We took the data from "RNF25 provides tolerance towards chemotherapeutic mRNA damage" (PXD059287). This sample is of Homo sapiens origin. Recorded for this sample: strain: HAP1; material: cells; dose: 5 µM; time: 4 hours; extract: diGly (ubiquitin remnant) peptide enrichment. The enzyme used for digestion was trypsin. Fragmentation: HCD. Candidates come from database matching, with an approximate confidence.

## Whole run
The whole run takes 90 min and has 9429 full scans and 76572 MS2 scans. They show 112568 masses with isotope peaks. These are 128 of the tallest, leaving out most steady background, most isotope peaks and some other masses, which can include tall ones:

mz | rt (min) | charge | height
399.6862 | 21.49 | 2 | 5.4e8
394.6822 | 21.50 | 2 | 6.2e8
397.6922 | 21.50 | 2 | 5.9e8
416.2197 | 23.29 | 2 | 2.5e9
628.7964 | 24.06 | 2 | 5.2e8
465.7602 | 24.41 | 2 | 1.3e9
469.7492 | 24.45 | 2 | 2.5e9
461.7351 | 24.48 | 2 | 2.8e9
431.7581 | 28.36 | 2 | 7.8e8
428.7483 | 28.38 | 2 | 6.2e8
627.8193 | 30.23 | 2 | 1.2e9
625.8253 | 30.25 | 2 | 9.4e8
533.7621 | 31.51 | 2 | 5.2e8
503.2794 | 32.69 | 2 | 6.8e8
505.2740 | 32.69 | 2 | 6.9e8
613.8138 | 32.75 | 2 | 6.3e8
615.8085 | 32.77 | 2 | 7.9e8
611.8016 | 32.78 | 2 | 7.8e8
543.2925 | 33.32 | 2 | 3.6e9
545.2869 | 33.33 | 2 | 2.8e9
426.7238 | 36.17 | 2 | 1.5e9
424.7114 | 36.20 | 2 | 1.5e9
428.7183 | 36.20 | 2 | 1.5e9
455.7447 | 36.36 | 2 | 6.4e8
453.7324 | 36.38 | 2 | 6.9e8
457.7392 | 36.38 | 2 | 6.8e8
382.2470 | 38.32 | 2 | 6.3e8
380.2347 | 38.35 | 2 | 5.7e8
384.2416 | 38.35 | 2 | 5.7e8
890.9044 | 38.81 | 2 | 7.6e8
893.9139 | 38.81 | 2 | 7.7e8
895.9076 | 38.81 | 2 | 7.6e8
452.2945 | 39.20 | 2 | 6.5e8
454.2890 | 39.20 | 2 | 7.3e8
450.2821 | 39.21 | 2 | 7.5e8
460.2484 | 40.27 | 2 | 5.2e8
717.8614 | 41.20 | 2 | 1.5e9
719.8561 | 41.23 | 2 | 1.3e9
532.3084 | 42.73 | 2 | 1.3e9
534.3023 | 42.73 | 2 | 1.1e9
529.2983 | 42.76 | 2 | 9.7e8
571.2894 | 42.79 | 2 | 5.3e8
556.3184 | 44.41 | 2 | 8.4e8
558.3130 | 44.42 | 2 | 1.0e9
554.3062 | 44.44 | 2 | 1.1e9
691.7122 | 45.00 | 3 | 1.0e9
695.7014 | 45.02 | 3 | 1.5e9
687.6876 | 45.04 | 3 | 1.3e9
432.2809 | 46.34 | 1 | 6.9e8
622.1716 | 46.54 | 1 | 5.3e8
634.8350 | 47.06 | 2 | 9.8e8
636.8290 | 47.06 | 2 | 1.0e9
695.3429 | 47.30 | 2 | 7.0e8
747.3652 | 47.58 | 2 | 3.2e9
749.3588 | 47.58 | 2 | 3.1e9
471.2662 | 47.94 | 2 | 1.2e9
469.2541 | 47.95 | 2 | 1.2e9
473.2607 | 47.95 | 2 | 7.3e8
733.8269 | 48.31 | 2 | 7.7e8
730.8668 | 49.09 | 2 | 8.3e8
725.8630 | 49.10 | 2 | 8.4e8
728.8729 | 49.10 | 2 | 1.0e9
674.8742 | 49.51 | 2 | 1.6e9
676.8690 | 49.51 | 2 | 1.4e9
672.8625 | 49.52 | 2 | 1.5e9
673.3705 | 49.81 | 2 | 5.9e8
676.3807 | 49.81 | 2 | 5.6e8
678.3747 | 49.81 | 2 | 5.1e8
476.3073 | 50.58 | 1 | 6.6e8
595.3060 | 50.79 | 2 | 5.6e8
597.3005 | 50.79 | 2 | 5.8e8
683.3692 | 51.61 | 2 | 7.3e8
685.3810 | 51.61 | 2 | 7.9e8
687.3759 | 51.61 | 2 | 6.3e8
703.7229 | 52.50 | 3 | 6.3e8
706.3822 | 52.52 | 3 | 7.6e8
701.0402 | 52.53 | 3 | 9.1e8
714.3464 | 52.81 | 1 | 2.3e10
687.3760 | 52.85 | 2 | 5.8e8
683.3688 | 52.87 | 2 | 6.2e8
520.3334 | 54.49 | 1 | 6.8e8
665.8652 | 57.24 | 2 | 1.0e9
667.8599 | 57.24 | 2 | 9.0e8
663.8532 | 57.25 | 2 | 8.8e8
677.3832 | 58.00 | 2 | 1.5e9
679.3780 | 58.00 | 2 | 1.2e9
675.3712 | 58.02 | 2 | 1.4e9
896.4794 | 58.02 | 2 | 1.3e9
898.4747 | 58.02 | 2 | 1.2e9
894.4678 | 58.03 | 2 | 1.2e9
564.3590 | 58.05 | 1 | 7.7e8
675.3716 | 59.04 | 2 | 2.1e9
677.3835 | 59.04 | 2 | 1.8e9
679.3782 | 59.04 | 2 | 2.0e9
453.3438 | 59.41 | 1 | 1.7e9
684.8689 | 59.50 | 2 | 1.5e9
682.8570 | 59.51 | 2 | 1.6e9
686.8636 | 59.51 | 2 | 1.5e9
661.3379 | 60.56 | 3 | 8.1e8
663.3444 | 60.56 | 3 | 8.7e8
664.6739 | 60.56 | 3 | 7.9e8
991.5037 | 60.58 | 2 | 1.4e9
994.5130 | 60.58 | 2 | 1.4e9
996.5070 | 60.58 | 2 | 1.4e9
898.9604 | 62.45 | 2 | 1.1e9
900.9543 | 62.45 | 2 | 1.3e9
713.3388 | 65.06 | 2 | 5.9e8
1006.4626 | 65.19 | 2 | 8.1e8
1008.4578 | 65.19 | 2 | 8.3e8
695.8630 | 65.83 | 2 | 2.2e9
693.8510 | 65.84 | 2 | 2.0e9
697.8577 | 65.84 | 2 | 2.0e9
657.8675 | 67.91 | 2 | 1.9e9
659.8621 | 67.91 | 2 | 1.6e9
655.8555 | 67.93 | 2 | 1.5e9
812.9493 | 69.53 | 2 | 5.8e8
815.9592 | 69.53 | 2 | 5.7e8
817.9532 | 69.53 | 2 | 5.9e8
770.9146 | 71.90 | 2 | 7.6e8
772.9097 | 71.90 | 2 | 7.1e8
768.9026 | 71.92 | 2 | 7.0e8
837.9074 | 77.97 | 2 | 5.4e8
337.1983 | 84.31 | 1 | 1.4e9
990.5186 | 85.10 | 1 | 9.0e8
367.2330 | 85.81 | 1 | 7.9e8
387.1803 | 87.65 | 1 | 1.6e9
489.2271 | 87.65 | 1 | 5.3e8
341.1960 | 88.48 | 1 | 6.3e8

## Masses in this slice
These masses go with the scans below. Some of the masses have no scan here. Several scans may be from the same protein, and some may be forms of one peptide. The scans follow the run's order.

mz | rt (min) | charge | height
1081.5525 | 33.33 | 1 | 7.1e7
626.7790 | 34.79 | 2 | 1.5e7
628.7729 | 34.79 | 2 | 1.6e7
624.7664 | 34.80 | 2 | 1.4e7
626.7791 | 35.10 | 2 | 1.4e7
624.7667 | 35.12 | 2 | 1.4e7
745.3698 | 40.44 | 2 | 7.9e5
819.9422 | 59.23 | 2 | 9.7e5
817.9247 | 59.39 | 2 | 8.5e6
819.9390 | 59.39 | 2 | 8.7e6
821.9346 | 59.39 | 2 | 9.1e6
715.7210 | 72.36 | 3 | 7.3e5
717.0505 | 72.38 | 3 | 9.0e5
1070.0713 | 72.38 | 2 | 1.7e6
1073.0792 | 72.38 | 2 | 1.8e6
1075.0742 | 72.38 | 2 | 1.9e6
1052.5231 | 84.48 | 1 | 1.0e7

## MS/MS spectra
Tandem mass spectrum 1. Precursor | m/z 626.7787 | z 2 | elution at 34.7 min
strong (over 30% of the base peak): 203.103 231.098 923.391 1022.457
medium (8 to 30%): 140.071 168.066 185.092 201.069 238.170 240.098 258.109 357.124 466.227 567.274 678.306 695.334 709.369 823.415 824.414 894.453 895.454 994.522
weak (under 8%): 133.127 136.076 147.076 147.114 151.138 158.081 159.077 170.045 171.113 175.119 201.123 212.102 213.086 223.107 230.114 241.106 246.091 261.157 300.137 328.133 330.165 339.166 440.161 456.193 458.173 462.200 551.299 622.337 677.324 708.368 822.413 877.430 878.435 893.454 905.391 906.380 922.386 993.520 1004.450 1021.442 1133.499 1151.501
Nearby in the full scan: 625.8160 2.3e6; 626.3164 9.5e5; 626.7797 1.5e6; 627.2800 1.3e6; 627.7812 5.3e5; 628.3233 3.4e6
Peaks accounted for: [(151.138, "y1 +K[+4.0251]"), (238.170, "y2 +S"), (466.227, "y3 +C[+125.0477]"), (567.274, "y4 +T"), (695.334, "y5 +Q"), (923.391, "y6 +C[+125.0477]"), (462.200, "y6++"), (1022.457, "y7 +V"), (1151.501, "y8 +E"), (231.098, "b2 +TE"), (330.165, "b3 +V"), (133.127, "y1-H2O"), (677.324, "y5-H2O"), (678.306, "y5-NH3"), (339.166, "y5-H2O++"), (1004.450, "y7-H2O"), (1133.499, "y8-H2O"), (213.086, "b2-H2O"), (203.103, "a2"), (212.102, "internal QT-H2O"), (230.114, "internal QT"), (300.137, "internal VC[+125.0477]-CO"), (328.133, "internal VC[+125.0477]"), (357.124, "internal C[+125.0477]Q"), (440.161, "internal C[+125.0477]QT-H2O"), (456.193, "internal VC[+125.0477]Q"), (458.173, "internal C[+125.0477]QT")]
Leading candidate: TEVC[+125.0477]QTC[+125.0477]SK[+4.0251], 90%
From: Pre-mRNA-splicing factor RBM22 (RBM22, Q9NW64)

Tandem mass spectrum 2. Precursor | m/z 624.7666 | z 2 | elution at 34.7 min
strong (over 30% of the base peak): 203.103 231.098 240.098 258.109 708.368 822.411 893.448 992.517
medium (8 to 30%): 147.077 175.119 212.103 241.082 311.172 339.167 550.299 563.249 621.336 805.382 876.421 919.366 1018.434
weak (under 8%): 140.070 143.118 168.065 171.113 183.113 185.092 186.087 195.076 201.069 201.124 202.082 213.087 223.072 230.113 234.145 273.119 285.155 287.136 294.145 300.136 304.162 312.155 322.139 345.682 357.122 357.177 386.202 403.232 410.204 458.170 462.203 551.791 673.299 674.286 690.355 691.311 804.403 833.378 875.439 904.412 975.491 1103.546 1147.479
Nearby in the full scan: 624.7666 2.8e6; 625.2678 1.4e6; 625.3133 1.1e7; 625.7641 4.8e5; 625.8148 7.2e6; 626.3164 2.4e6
Against scan 1, the neutral mass is about 4.02 Da lighter. Recurring here: scan 1's b2. Moved by the same mass: that scan's y2 to 234.145, y3 to 462.203, y4 to 563.249, y5 to 691.311, y6 to 919.366.
Peaks accounted for: [(234.145, "y2 +SK"), (462.203, "y3 +C[+125.0477]"), (563.249, "y4 +T"), (691.311, "y5 +Q"), (919.366, "y6 +C[+125.0477]"), (1018.434, "y7 +V"), (1147.479, "y8 +E"), (231.098, "b2 +TE"), (673.299, "y5-H2O"), (674.286, "y5-NH3"), (213.087, "b2-H2O"), (312.155, "b3-H2O"), (203.103, "a2")]
Leading candidate: TEVC[+125.0477]QTC[+125.0477]SK, 90%
From: Pre-mRNA-splicing factor RBM22 (RBM22, Q9NW64)
Likely co-fragmented peptide: EQVANSAFVER/2 at m/z 625.31, with y1 175.119, b2 258.109, y2 304.162, b3 357.177, y3 403.232, y4 550.299, y5 621.336, y6 708.368, y7 822.411, y8 893.448, y9 992.517

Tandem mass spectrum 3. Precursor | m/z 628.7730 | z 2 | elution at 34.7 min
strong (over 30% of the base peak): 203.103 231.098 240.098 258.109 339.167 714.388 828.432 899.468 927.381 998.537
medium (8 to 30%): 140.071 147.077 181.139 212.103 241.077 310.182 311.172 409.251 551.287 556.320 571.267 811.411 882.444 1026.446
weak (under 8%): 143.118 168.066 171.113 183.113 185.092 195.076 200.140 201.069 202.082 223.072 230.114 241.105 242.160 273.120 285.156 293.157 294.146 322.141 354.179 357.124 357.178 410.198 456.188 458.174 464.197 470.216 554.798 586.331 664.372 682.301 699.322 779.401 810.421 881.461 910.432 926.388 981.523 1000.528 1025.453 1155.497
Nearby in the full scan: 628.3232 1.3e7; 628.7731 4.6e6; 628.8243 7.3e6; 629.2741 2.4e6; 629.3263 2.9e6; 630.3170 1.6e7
Compared with scan 2, the neutral mass is about 8.01 Da heavier. The peaks in common include scan 2's b2. Moved by the same mass: that scan's y2 to 242.160, y3 to 470.216, y4 to 571.267, y5 to 699.322, y6 to 927.381.
Peaks accounted for: [(242.160, "y2 +SK[+8.0142]"), (470.216, "y3 +C[+125.0477]"), (571.267, "y4 +T"), (699.322, "y5 +Q"), (927.381, "y6 +C[+125.0477]"), (464.197, "y6++"), (1026.446, "y7 +V"), (1155.497, "y8 +E"), (231.098, "b2 +TE"), (682.301, "y5-NH3"), (203.103, "a2"), (458.174, "internal C[+125.0477]QT")]
Leading candidate: TEVC[+125.0477]QTC[+125.0477]SK[+8.0142], 90%
From: Pre-mRNA-splicing factor RBM22 (RBM22, Q9NW64)

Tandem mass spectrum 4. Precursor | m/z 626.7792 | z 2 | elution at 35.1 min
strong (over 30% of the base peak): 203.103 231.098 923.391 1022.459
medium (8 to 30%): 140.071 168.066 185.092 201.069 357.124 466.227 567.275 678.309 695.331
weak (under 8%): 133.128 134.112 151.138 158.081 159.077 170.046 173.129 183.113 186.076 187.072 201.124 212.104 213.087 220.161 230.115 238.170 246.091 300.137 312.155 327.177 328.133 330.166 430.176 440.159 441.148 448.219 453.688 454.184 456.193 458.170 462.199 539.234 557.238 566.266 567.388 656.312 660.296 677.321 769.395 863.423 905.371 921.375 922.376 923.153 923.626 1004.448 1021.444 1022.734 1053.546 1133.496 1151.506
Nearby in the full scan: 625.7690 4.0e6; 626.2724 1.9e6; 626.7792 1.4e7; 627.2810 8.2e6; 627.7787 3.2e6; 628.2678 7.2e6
Same precursor as scan 1 and at about the same time. Shared peaks include that scan's y2, y3, y4, y5, y6, y6++, y7 and y8.
Peaks accounted for: [(151.138, "y1 +K[+4.0251]"), (238.170, "y2 +S"), (466.227, "y3 +C[+125.0477]"), (567.275, "y4 +T"), (695.331, "y5 +Q"), (923.391, "y6 +C[+125.0477]"), (462.199, "y6++"), (1022.459, "y7 +V"), (1151.506, "y8 +E"), (231.098, "b2 +TE"), (330.166, "b3 +V"), (133.128, "y1-H2O"), (134.112, "y1-NH3"), (220.161, "y2-H2O"), (448.219, "y3-H2O"), (677.321, "y5-H2O"), (678.309, "y5-NH3"), (905.371, "y6-H2O"), (453.688, "y6-NH3++"), (1004.448, "y7-H2O"), (1133.496, "y8-H2O"), (213.087, "b2-H2O"), (312.155, "b3-H2O"), (203.103, "a2"), (212.104, "internal QT-H2O"), (230.115, "internal QT"), (300.137, "internal VC[+125.0477]-CO"), (328.133, "internal VC[+125.0477]"), (357.124, "internal C[+125.0477]Q"), (440.159, "internal C[+125.0477]QT-H2O"), (456.193, "internal VC[+125.0477]Q"), (458.170, "internal C[+125.0477]QT"), (557.238, "internal VC[+125.0477]QT")]
Leading candidate: TEVC[+125.0477]QTC[+125.0477]SK[+4.0251], 90%
From: Pre-mRNA-splicing factor RBM22 (RBM22, Q9NW64)

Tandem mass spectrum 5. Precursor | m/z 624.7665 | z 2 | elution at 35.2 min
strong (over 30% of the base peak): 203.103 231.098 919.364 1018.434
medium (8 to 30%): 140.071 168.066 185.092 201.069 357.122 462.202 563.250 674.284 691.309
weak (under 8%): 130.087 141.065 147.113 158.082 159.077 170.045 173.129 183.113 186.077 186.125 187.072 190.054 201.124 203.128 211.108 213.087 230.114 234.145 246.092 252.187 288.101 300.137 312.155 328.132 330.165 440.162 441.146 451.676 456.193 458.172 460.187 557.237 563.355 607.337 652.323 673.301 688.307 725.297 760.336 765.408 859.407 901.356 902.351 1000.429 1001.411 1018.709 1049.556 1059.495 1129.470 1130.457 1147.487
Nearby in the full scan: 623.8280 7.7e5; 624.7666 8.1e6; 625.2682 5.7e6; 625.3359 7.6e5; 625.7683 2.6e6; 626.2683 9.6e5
Same precursor as scan 2 and at about the same time. Shared peaks include scan 2's b2, y2, y3, y4, y5, y6, y7 and y8.
Peaks accounted for: [(147.113, "y1 +K"), (234.145, "y2 +S"), (462.202, "y3 +C[+125.0477]"), (563.250, "y4 +T"), (691.309, "y5 +Q"), (919.364, "y6 +C[+125.0477]"), (460.187, "y6++"), (1018.434, "y7 +V"), (1147.487, "y8 +E"), (231.098, "b2 +TE"), (330.165, "b3 +V"), (130.087, "y1-NH3"), (673.301, "y5-H2O"), (674.284, "y5-NH3"), (901.356, "y6-H2O"), (451.676, "y6-NH3++"), (1000.429, "y7-H2O"), (1001.411, "y7-NH3"), (1129.470, "y8-H2O"), (1130.457, "y8-NH3"), (213.087, "b2-H2O"), (312.155, "b3-H2O"), (203.103, "a2"), (230.114, "internal QT"), (300.137, "internal VC[+125.0477]-CO"), (328.132, "internal VC[+125.0477]"), (357.122, "internal C[+125.0477]Q"), (440.162, "internal C[+125.0477]QT-H2O"), (456.193, "internal VC[+125.0477]Q"), (458.172, "internal C[+125.0477]QT"), (557.237, "internal VC[+125.0477]QT"), (902.351, "y6-H2O isotope")]
Leading candidate: TEVC[+125.0477]QTC[+125.0477]SK, 90%
From: Pre-mRNA-splicing factor RBM22 (RBM22, Q9NW64)

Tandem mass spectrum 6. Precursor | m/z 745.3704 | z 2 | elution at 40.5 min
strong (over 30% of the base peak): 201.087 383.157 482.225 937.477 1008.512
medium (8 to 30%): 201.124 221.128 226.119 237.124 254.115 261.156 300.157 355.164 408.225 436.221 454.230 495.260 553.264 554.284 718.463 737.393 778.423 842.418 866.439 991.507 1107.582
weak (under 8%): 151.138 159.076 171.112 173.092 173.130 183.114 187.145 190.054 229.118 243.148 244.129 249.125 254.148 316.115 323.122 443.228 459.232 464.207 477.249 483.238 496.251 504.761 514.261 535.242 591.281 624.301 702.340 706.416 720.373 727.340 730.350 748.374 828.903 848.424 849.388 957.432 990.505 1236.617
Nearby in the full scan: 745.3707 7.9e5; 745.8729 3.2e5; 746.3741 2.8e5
Peaks accounted for: [(261.156, "y2 +NK"), (408.225, "y3 +F"), (495.260, "y4 +S"), (737.393, "y5 +K[GG]"), (866.439, "y6 +E"), (937.477, "y7 +A"), (1008.512, "y8 +A"), (504.761, "y8++"), (1107.582, "y9 +V"), (1236.617, "y10 +E"), (254.115, "b3 +[Gln->pyro-Glu]-QAA"), (383.157, "b4 +E"), (482.225, "b5 +V"), (553.264, "b6 +A"), (624.301, "b7 +A"), (243.148, "y2-H2O"), (244.129, "y2-NH3"), (477.249, "y4-H2O"), (720.373, "y5-NH3"), (848.424, "y6-H2O"), (990.505, "y8-H2O"), (496.251, "y8-NH3++"), (226.119, "a3"), (355.164, "a4"), (454.230, "a5"), (171.112, "internal VA"), (173.092, "internal AE-CO"), (201.087, "internal AE"), (201.124, "internal EV-CO"), (229.118, "internal EV"), (300.157, "internal AEV"), (443.228, "internal AEK[GG]"), (514.261, "internal AAEK[GG]")]
Leading candidate: [Gln->pyro-Glu]-QAAEVAAEK[GG]SFNK, 99%
From: Pre-mRNA-splicing factor RBM22 (RBM22, Q9NW64)

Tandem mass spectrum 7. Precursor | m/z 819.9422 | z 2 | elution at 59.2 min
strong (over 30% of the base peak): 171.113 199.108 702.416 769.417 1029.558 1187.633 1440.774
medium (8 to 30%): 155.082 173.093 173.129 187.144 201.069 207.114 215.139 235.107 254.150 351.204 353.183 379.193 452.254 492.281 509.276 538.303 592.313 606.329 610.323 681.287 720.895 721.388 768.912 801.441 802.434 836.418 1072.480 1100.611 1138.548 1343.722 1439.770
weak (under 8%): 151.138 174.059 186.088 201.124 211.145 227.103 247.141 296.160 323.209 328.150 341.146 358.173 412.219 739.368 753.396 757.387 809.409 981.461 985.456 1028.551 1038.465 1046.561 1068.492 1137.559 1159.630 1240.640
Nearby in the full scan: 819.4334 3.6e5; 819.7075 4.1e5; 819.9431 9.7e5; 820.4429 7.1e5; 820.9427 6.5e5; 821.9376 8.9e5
Peaks accounted for: [(151.138, "y1 +K[+4.0251]"), (379.193, "y2 +C[+125.0477]"), (492.281, "y3 +L"), (702.416, "y5 +PL"), (1029.558, "y8 +PTE"), (1100.611, "y9 +A"), (1187.633, "y10 +S"), (1343.722, "y12 +GV"), (1440.774, "y13 +P"), (720.895, "y13++"), (769.417, "y14++ +P"), (199.108, "b2 +TP"), (296.160, "b3 +P"), (353.183, "b4 +G"), (452.254, "b5 +V"), (610.323, "b7 +SA"), (592.313, "b7-H2O"), (171.113, "a2"), (155.082, "internal PG"), (211.145, "internal PL"), (227.103, "internal EP"), (254.150, "internal PGV"), (328.150, "internal PTE"), (351.204, "internal PPGV"), (412.219, "internal PGVSA"), (509.276, "internal PPGVSA")]
Leading candidate: TPPGVSAPTEPLLC[+125.0477]K[+4.0251], 90%
From: RNA-binding motif, single-stranded-interacting protein 1 (RBMS1, P29558)

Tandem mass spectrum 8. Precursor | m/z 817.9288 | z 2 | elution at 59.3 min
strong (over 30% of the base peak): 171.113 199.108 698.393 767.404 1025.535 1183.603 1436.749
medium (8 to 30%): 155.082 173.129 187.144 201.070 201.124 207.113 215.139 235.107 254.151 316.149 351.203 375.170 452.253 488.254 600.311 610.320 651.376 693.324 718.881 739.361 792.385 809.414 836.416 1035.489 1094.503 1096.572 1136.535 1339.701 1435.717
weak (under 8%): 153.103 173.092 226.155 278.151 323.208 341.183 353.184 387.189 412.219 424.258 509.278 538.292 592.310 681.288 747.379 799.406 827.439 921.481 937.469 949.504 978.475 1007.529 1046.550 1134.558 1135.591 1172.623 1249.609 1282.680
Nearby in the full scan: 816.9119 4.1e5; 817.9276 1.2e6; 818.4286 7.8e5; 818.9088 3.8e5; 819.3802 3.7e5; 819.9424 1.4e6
Compared with scan 7, the neutral mass is about 4.03 Da lighter. Shared peaks include scan 7's b2, b4, b5 and b7. Moved by the same mass: scan 7's y2 to 375.170, y3 to 488.254, y5 to 698.393, y8 to 1025.535, y9 to 1096.572.
Peaks accounted for: [(375.170, "y2 +C[+125.0477]K"), (488.254, "y3 +L"), (698.393, "y5 +PL"), (827.439, "y6 +E"), (1025.535, "y8 +PT"), (1096.572, "y9 +A"), (1183.603, "y10 +S"), (592.310, "y10++"), (1282.680, "y11 +V"), (1339.701, "y12 +G"), (1436.749, "y13 +P"), (718.881, "y13++"), (767.404, "y14++ +P"), (199.108, "b2 +TP"), (353.184, "b4 +PG"), (452.253, "b5 +V"), (610.320, "b7 +SA"), (937.469, "b10 +PTE"), (1007.529, "y8-H2O"), (278.151, "b3-H2O"), (171.113, "a2"), (424.258, "a5"), (809.414, "p-NH3++"), (155.082, "internal PG"), (254.151, "internal PGV"), (341.183, "internal PGVS"), (351.203, "internal PPGV"), (412.219, "internal PGVSA"), (538.292, "internal PTEPL"), (651.376, "internal PTEPLL")]
Leading candidate: TPPGVSAPTEPLLC[+125.0477]K, 90%
From: RNA-binding motif, single-stranded-interacting protein 1 (RBMS1, P29558)

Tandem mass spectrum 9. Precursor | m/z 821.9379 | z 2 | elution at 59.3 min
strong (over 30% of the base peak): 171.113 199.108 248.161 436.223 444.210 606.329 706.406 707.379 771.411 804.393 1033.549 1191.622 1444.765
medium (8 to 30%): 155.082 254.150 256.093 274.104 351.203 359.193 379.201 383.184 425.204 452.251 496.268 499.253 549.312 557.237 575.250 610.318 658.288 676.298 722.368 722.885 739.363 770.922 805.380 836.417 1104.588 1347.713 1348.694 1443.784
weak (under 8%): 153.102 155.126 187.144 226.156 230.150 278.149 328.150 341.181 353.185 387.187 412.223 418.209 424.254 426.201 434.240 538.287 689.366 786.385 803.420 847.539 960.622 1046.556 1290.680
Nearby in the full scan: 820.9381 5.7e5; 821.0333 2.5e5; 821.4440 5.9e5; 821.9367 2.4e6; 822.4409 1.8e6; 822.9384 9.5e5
Against scan 8, this peptide measures about 8.02 Da heavier. The peaks in common include scan 8's b2, b4, b5 and b7. Shifted by that mass: that scan's y2 to 383.184, y3 to 496.268, y5 to 706.406, y8 to 1033.549, y9 to 1104.588.
Peaks accounted for: [(155.126, "y1 +K[+8.0142]"), (383.184, "y2 +C[+125.0477]"), (496.268, "y3 +L"), (706.406, "y5 +PL"), (1033.549, "y8 +PTE"), (1104.588, "y9 +A"), (1191.622, "y10 +S"), (1290.680, "y11 +V"), (1347.713, "y12 +G"), (1444.765, "y13 +P"), (722.885, "y13++"), (771.411, "y14++ +P"), (199.108, "b2 +TP"), (353.185, "b4 +PG"), (452.251, "b5 +V"), (610.318, "b7 +SA"), (707.379, "b8 +P"), (278.149, "b3-H2O"), (434.240, "b5-H2O"), (689.366, "b8-H2O"), (171.113, "a2"), (424.254, "a5"), (155.082, "internal PG"), (254.150, "internal PGV"), (328.150, "internal PTE"), (341.181, "internal PGVS"), (351.203, "internal PPGV"), (412.223, "internal PGVSA"), (425.204, "internal PTEP"), (538.287, "internal PTEPL")]
Leading candidate: TPPGVSAPTEPLLC[+125.0477]K[+8.0142], 90%
From: RNA-binding motif, single-stranded-interacting protein 1 (RBMS1, P29558)

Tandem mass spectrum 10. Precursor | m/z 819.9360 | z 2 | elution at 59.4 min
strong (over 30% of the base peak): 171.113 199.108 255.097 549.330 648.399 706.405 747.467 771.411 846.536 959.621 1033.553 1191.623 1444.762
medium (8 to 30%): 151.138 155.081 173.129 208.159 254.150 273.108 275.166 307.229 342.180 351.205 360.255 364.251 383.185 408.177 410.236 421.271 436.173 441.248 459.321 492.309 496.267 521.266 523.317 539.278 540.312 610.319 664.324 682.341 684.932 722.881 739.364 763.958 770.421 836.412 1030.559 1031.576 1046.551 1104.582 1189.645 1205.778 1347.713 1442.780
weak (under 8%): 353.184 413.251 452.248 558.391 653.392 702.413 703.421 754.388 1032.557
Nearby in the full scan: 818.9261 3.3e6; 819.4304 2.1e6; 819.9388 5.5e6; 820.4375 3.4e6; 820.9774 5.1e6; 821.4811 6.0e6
Peaks accounted for: [(151.138, "y1 +K[+4.0251]"), (702.413, "y5"), (199.108, "b2 +TP"), (353.184, "b4 +PG"), (452.248, "b5 +V"), (539.278, "b6 +S"), (610.319, "b7 +A"), (521.266, "b6-H2O"), (171.113, "a2")]
Leading candidate: TPPGVSAPTEPLLC[+125.0477]K[+4.0251], 35%
From: RNA-binding motif, single-stranded-interacting protein 1 (RBMS1, P29558), if the peptide is right

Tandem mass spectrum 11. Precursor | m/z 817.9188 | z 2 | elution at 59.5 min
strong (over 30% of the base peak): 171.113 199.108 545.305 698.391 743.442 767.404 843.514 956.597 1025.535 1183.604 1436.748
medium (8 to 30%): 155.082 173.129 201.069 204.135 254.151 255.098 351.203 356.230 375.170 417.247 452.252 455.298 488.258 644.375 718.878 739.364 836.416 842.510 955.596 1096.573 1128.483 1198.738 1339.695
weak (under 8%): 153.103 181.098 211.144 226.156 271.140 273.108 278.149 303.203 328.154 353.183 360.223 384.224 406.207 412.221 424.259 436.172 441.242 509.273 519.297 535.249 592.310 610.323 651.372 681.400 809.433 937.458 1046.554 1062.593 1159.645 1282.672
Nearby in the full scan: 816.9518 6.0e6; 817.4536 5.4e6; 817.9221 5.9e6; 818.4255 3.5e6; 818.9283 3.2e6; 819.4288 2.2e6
Same precursor as scan 8 and at about the same time. Shared peaks include that scan's y9, y10, y10++, y11, y12, y13, y13++ and y14++.
Peaks accounted for: [(375.170, "y2 +C[+125.0477]K"), (488.258, "y3 +L"), (698.391, "y5 +PL"), (1025.535, "y8 +PTE"), (1096.573, "y9 +A"), (1183.604, "y10 +S"), (592.310, "y10++"), (1282.672, "y11 +V"), (1339.695, "y12 +G"), (1436.748, "y13 +P"), (718.878, "y13++"), (767.404, "y14++ +P"), (199.108, "b2 +TP"), (353.183, "b4 +PG"), (452.252, "b5 +V"), (610.323, "b7 +SA"), (937.458, "b10 +PTE"), (181.098, "b2-H2O"), (278.149, "b3-H2O"), (171.113, "a2"), (424.259, "a5"), (155.082, "internal PG"), (211.144, "internal PL"), (254.151, "internal PGV"), (328.154, "internal PTE"), (351.203, "internal PPGV"), (412.221, "internal PGVSA"), (509.273, "internal PPGVSA"), (651.372, "internal PTEPLL")]
Leading candidate: TPPGVSAPTEPLLC[+125.0477]K, 90%
From: RNA-binding motif, single-stranded-interacting protein 1 (RBMS1, P29558)

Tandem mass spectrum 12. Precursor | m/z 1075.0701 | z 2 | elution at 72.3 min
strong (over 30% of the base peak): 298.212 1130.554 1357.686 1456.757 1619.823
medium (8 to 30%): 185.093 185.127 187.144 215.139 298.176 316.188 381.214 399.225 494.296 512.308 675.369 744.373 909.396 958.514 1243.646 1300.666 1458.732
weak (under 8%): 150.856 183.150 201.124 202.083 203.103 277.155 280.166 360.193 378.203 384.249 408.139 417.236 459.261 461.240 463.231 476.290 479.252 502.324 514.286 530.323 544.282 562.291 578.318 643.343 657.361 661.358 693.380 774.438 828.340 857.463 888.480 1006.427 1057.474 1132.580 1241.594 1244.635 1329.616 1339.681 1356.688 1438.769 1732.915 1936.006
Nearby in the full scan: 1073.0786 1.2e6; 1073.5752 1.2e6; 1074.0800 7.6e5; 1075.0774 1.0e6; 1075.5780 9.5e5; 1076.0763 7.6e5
Peaks accounted for: [(185.127, "y1 +R[Label:13C(6)15N(4)]"), (298.212, "y2 +L"), (514.286, "y4 +TD"), (744.373, "y6 +TE"), (857.463, "y7 +I"), (958.514, "y8 +T"), (1130.554, "y10 +GD"), (1243.646, "y11 +L"), (1300.666, "y12 +G"), (1357.686, "y13 +G"), (1456.757, "y14 +V"), (1619.823, "y15 +Y"), (1732.915, "y16 +L"), (215.139, "b2 +TI"), (316.188, "b3 +T"), (417.236, "b4 +T"), (530.323, "b5 +L"), (693.380, "b6 +Y"), (1339.681, "y13-H2O"), (298.176, "b3-H2O"), (399.225, "b4-H2O"), (512.308, "b5-H2O"), (675.369, "b6-H2O"), (774.438, "b7-H2O"), (888.480, "b9-H2O"), (187.144, "a2"), (502.324, "a5"), (185.093, "internal TT-H2O"), (203.103, "internal TT"), (277.155, "internal LY"), (360.193, "internal TLY-H2O"), (378.203, "internal TLY"), (479.252, "internal TTLY")]
Leading candidate: TITTLYVGGLGDTITETDLR[Label:13C(6)15N(4)], 99%
From: Pre-mRNA-splicing factor RBM22 (RBM22, Q9NW64)

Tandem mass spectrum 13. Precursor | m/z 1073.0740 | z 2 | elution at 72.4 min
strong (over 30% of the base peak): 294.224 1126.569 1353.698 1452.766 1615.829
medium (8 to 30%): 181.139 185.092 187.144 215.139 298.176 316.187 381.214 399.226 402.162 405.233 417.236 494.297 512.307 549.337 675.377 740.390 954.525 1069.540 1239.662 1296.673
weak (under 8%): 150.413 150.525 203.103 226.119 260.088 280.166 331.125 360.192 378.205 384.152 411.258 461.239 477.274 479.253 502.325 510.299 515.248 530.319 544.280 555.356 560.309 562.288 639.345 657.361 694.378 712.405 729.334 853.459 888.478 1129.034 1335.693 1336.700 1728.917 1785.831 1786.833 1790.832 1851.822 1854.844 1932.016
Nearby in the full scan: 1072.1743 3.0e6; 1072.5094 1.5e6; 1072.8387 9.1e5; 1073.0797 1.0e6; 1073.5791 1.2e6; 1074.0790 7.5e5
Compared with scan 12, the neutral mass is about 3.99 Da lighter. Shared peaks include that scan's b2, b3, b4 and b5. Moved by the same mass: that scan's y1 to 181.139, y2 to 294.224, y4 to 510.299, y6 to 740.390, y8 to 954.525.
Peaks accounted for: [(181.139, "y1 +R[Label:13C(6)]"), (294.224, "y2 +L"), (510.299, "y4 +TD"), (639.345, "y5 +E"), (740.390, "y6 +T"), (954.525, "y8 +TI"), (1069.540, "y9 +D"), (1126.569, "y10 +G"), (1239.662, "y11 +L"), (1296.673, "y12 +G"), (1353.698, "y13 +G"), (1452.766, "y14 +V"), (1615.829, "y15 +Y"), (1728.917, "y16 +L"), (215.139, "b2 +TI"), (316.187, "b3 +T"), (417.236, "b4 +T"), (530.319, "b5 +L"), (1335.693, "y13-H2O"), (298.176, "b3-H2O"), (399.226, "b4-H2O"), (512.307, "b5-H2O"), (675.377, "b6-H2O"), (888.478, "b9-H2O"), (187.144, "a2"), (502.325, "a5"), (185.092, "internal TT-H2O"), (203.103, "internal TT"), (360.192, "internal TLY-H2O"), (378.205, "internal TLY"), (477.274, "internal TLYV"), (479.253, "internal TTLY"), (1336.700, "y13-H2O isotope")]
Leading candidate: TITTLYVGGLGDTITETDLR[Label:13C(6)], 99%
From: Pre-mRNA-splicing factor RBM22 (RBM22, Q9NW64)

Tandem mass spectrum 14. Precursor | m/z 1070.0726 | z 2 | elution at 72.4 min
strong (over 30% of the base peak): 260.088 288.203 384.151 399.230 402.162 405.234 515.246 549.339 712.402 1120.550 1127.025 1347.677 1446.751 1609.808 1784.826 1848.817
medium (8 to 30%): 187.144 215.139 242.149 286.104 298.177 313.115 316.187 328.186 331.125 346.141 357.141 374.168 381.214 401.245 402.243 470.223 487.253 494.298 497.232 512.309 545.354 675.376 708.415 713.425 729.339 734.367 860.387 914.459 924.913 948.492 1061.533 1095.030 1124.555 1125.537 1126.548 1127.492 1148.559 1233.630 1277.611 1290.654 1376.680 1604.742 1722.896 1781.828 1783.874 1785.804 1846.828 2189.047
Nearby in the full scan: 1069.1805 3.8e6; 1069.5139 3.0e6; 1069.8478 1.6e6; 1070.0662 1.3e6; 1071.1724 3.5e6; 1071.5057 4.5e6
Relative to scan 13, the neutral mass is about 6.00 Da lighter. Recurring here: scan 13's b2 and b3. Shifted by that mass: that scan's y10 to 1120.550, y12 to 1290.654, y13 to 1347.677, y14 to 1446.751, y15 to 1609.808.
Peaks accounted for: [(288.203, "y2 +LR"), (734.367, "y6"), (948.492, "y8 +TI"), (1120.550, "y10 +GD"), (1233.630, "y11 +L"), (1290.654, "y12 +G"), (1347.677, "y13 +G"), (1446.751, "y14 +V"), (1609.808, "y15 +Y"), (1722.896, "y16 +L"), (215.139, "b2 +TI"), (316.187, "b3 +T"), (487.253, "y4-NH3"), (298.177, "b3-H2O"), (512.309, "b5-H2O"), (675.376, "b6-H2O"), (187.144, "a2")]
Leading candidate: TITTLYVGGLGDTITETDLR, 90%
From: Pre-mRNA-splicing factor RBM22 (RBM22, Q9NW64)

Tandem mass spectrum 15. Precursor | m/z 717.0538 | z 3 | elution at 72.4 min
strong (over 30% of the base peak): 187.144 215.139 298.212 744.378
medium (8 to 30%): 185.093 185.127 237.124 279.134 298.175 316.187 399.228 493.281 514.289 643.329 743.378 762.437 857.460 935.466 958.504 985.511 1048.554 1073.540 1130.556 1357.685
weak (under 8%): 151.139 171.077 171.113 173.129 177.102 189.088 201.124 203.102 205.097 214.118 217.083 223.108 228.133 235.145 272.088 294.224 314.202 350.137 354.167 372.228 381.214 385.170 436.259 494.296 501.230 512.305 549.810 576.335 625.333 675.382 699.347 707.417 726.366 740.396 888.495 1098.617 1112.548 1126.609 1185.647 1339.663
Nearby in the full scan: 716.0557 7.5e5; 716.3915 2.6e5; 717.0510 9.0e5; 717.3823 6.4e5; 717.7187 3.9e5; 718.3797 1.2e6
Same neutral mass as scan 12, at another charge and at about the same time. The peaks in common include that scan's y1, y2, y4, y6, y7, y8, y10 and y13.
Peaks accounted for: [(185.127, "y1 +R[Label:13C(6)15N(4)]"), (298.212, "y2 +L"), (514.289, "y4 +TD"), (643.329, "y5 +E"), (744.378, "y6 +T"), (857.460, "y7 +I"), (958.504, "y8 +T"), (1073.540, "y9 +D"), (1130.556, "y10 +G"), (1357.685, "y13 +GGL"), (215.139, "b2 +TI"), (316.187, "b3 +T"), (726.366, "y6-H2O"), (1112.548, "y10-H2O"), (1339.663, "y13-H2O"), (298.175, "b3-H2O"), (399.228, "b4-H2O"), (512.305, "b5-H2O"), (187.144, "a2"), (171.113, "internal GL"), (185.093, "internal TT-H2O"), (189.088, "internal DT-CO"), (203.102, "internal TT"), (214.118, "internal VGG"), (217.083, "internal DT"), (228.133, "internal GGL")]
Leading candidate: TITTLYVGGLGDTITETDLR[Label:13C(6)15N(4)], 90%
From: Pre-mRNA-splicing factor RBM22 (RBM22, Q9NW64)

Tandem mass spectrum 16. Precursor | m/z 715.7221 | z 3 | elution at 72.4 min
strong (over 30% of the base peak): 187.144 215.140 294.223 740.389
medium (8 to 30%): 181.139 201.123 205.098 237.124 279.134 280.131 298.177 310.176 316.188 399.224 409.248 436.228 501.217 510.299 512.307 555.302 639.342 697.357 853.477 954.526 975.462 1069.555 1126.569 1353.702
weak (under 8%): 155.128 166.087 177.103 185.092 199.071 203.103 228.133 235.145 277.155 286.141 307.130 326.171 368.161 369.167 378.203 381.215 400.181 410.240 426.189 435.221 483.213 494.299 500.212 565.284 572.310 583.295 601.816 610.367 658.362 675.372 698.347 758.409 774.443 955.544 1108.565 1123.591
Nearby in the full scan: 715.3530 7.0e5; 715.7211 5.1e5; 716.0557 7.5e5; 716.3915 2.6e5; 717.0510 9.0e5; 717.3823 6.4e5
The same neutral mass as scan 13, in a different charge state and at about the same time. Recurring here: that scan's y2, y4, y5, y6, y8, y9, y10 and y13.
Peaks accounted for: [(181.139, "y1 +R[Label:13C(6)]"), (294.223, "y2 +L"), (409.248, "y3 +D"), (510.299, "y4 +T"), (639.342, "y5 +E"), (740.389, "y6 +T"), (853.477, "y7 +I"), (954.526, "y8 +T"), (1069.555, "y9 +D"), (1126.569, "y10 +G"), (1353.702, "y13 +GGL"), (215.140, "b2 +TI"), (316.188, "b3 +T"), (1108.565, "y10-H2O"), (298.177, "b3-H2O"), (399.224, "b4-H2O"), (512.307, "b5-H2O"), (675.372, "b6-H2O"), (774.443, "b7-H2O"), (187.144, "a2"), (185.092, "internal TT-H2O"), (203.103, "internal TT"), (228.133, "internal GGL"), (277.155, "internal LY"), (286.141, "internal LGD"), (378.203, "internal TLY")]
Leading candidate: TITTLYVGGLGDTITETDLR[Label:13C(6)], 99%
From: Pre-mRNA-splicing factor RBM22 (RBM22, Q9NW64)

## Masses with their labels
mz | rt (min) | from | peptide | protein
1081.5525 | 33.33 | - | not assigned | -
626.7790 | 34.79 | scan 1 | TEVC[+125.0477]QTC[+125.0477]SK[+4.0251] | RBM22
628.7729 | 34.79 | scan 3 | TEVC[+125.0477]QTC[+125.0477]SK[+8.0142] | RBM22
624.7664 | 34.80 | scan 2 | TEVC[+125.0477]QTC[+125.0477]SK | RBM22
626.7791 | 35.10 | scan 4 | TEVC[+125.0477]QTC[+125.0477]SK[+4.0251] | RBM22
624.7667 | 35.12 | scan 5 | TEVC[+125.0477]QTC[+125.0477]SK | RBM22
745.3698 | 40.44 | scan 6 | [Gln->pyro-Glu]-QAAEVAAEK[GG]SFNK | RBM22
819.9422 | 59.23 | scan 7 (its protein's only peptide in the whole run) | TPPGVSAPTEPLLC[+125.0477]K[+4.0251] | RBMS1 (rests on one peptide)
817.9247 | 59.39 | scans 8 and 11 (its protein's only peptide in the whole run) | TPPGVSAPTEPLLC[+125.0477]K | RBMS1 (rests on one peptide)
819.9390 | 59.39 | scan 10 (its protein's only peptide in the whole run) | TPPGVSAPTEPLLC[+125.0477]K[+4.0251] (only a guess) | RBMS1, if the peptide is right (rests on one peptide)
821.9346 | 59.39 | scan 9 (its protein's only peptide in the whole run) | TPPGVSAPTEPLLC[+125.0477]K[+8.0142] | RBMS1 (rests on one peptide)
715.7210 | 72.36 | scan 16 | TITTLYVGGLGDTITETDLR[Label:13C(6)] | RBM22
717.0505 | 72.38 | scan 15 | TITTLYVGGLGDTITETDLR[Label:13C(6)15N(4)] | RBM22
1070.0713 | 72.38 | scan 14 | TITTLYVGGLGDTITETDLR | RBM22
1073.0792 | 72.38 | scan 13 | TITTLYVGGLGDTITETDLR[Label:13C(6)] | RBM22
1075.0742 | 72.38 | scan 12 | TITTLYVGGLGDTITETDLR[Label:13C(6)15N(4)] | RBM22
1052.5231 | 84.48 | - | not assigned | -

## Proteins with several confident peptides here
- Scans 1, 2, 3, 4, 5, 6, 12, 13, 14, 15 and 16: 3 peptides of Pre-mRNA-splicing factor RBM22 (RBM22, Q9NW64). These scans cover residues 68-76, 230-249 and 278-290 of its 420 residues.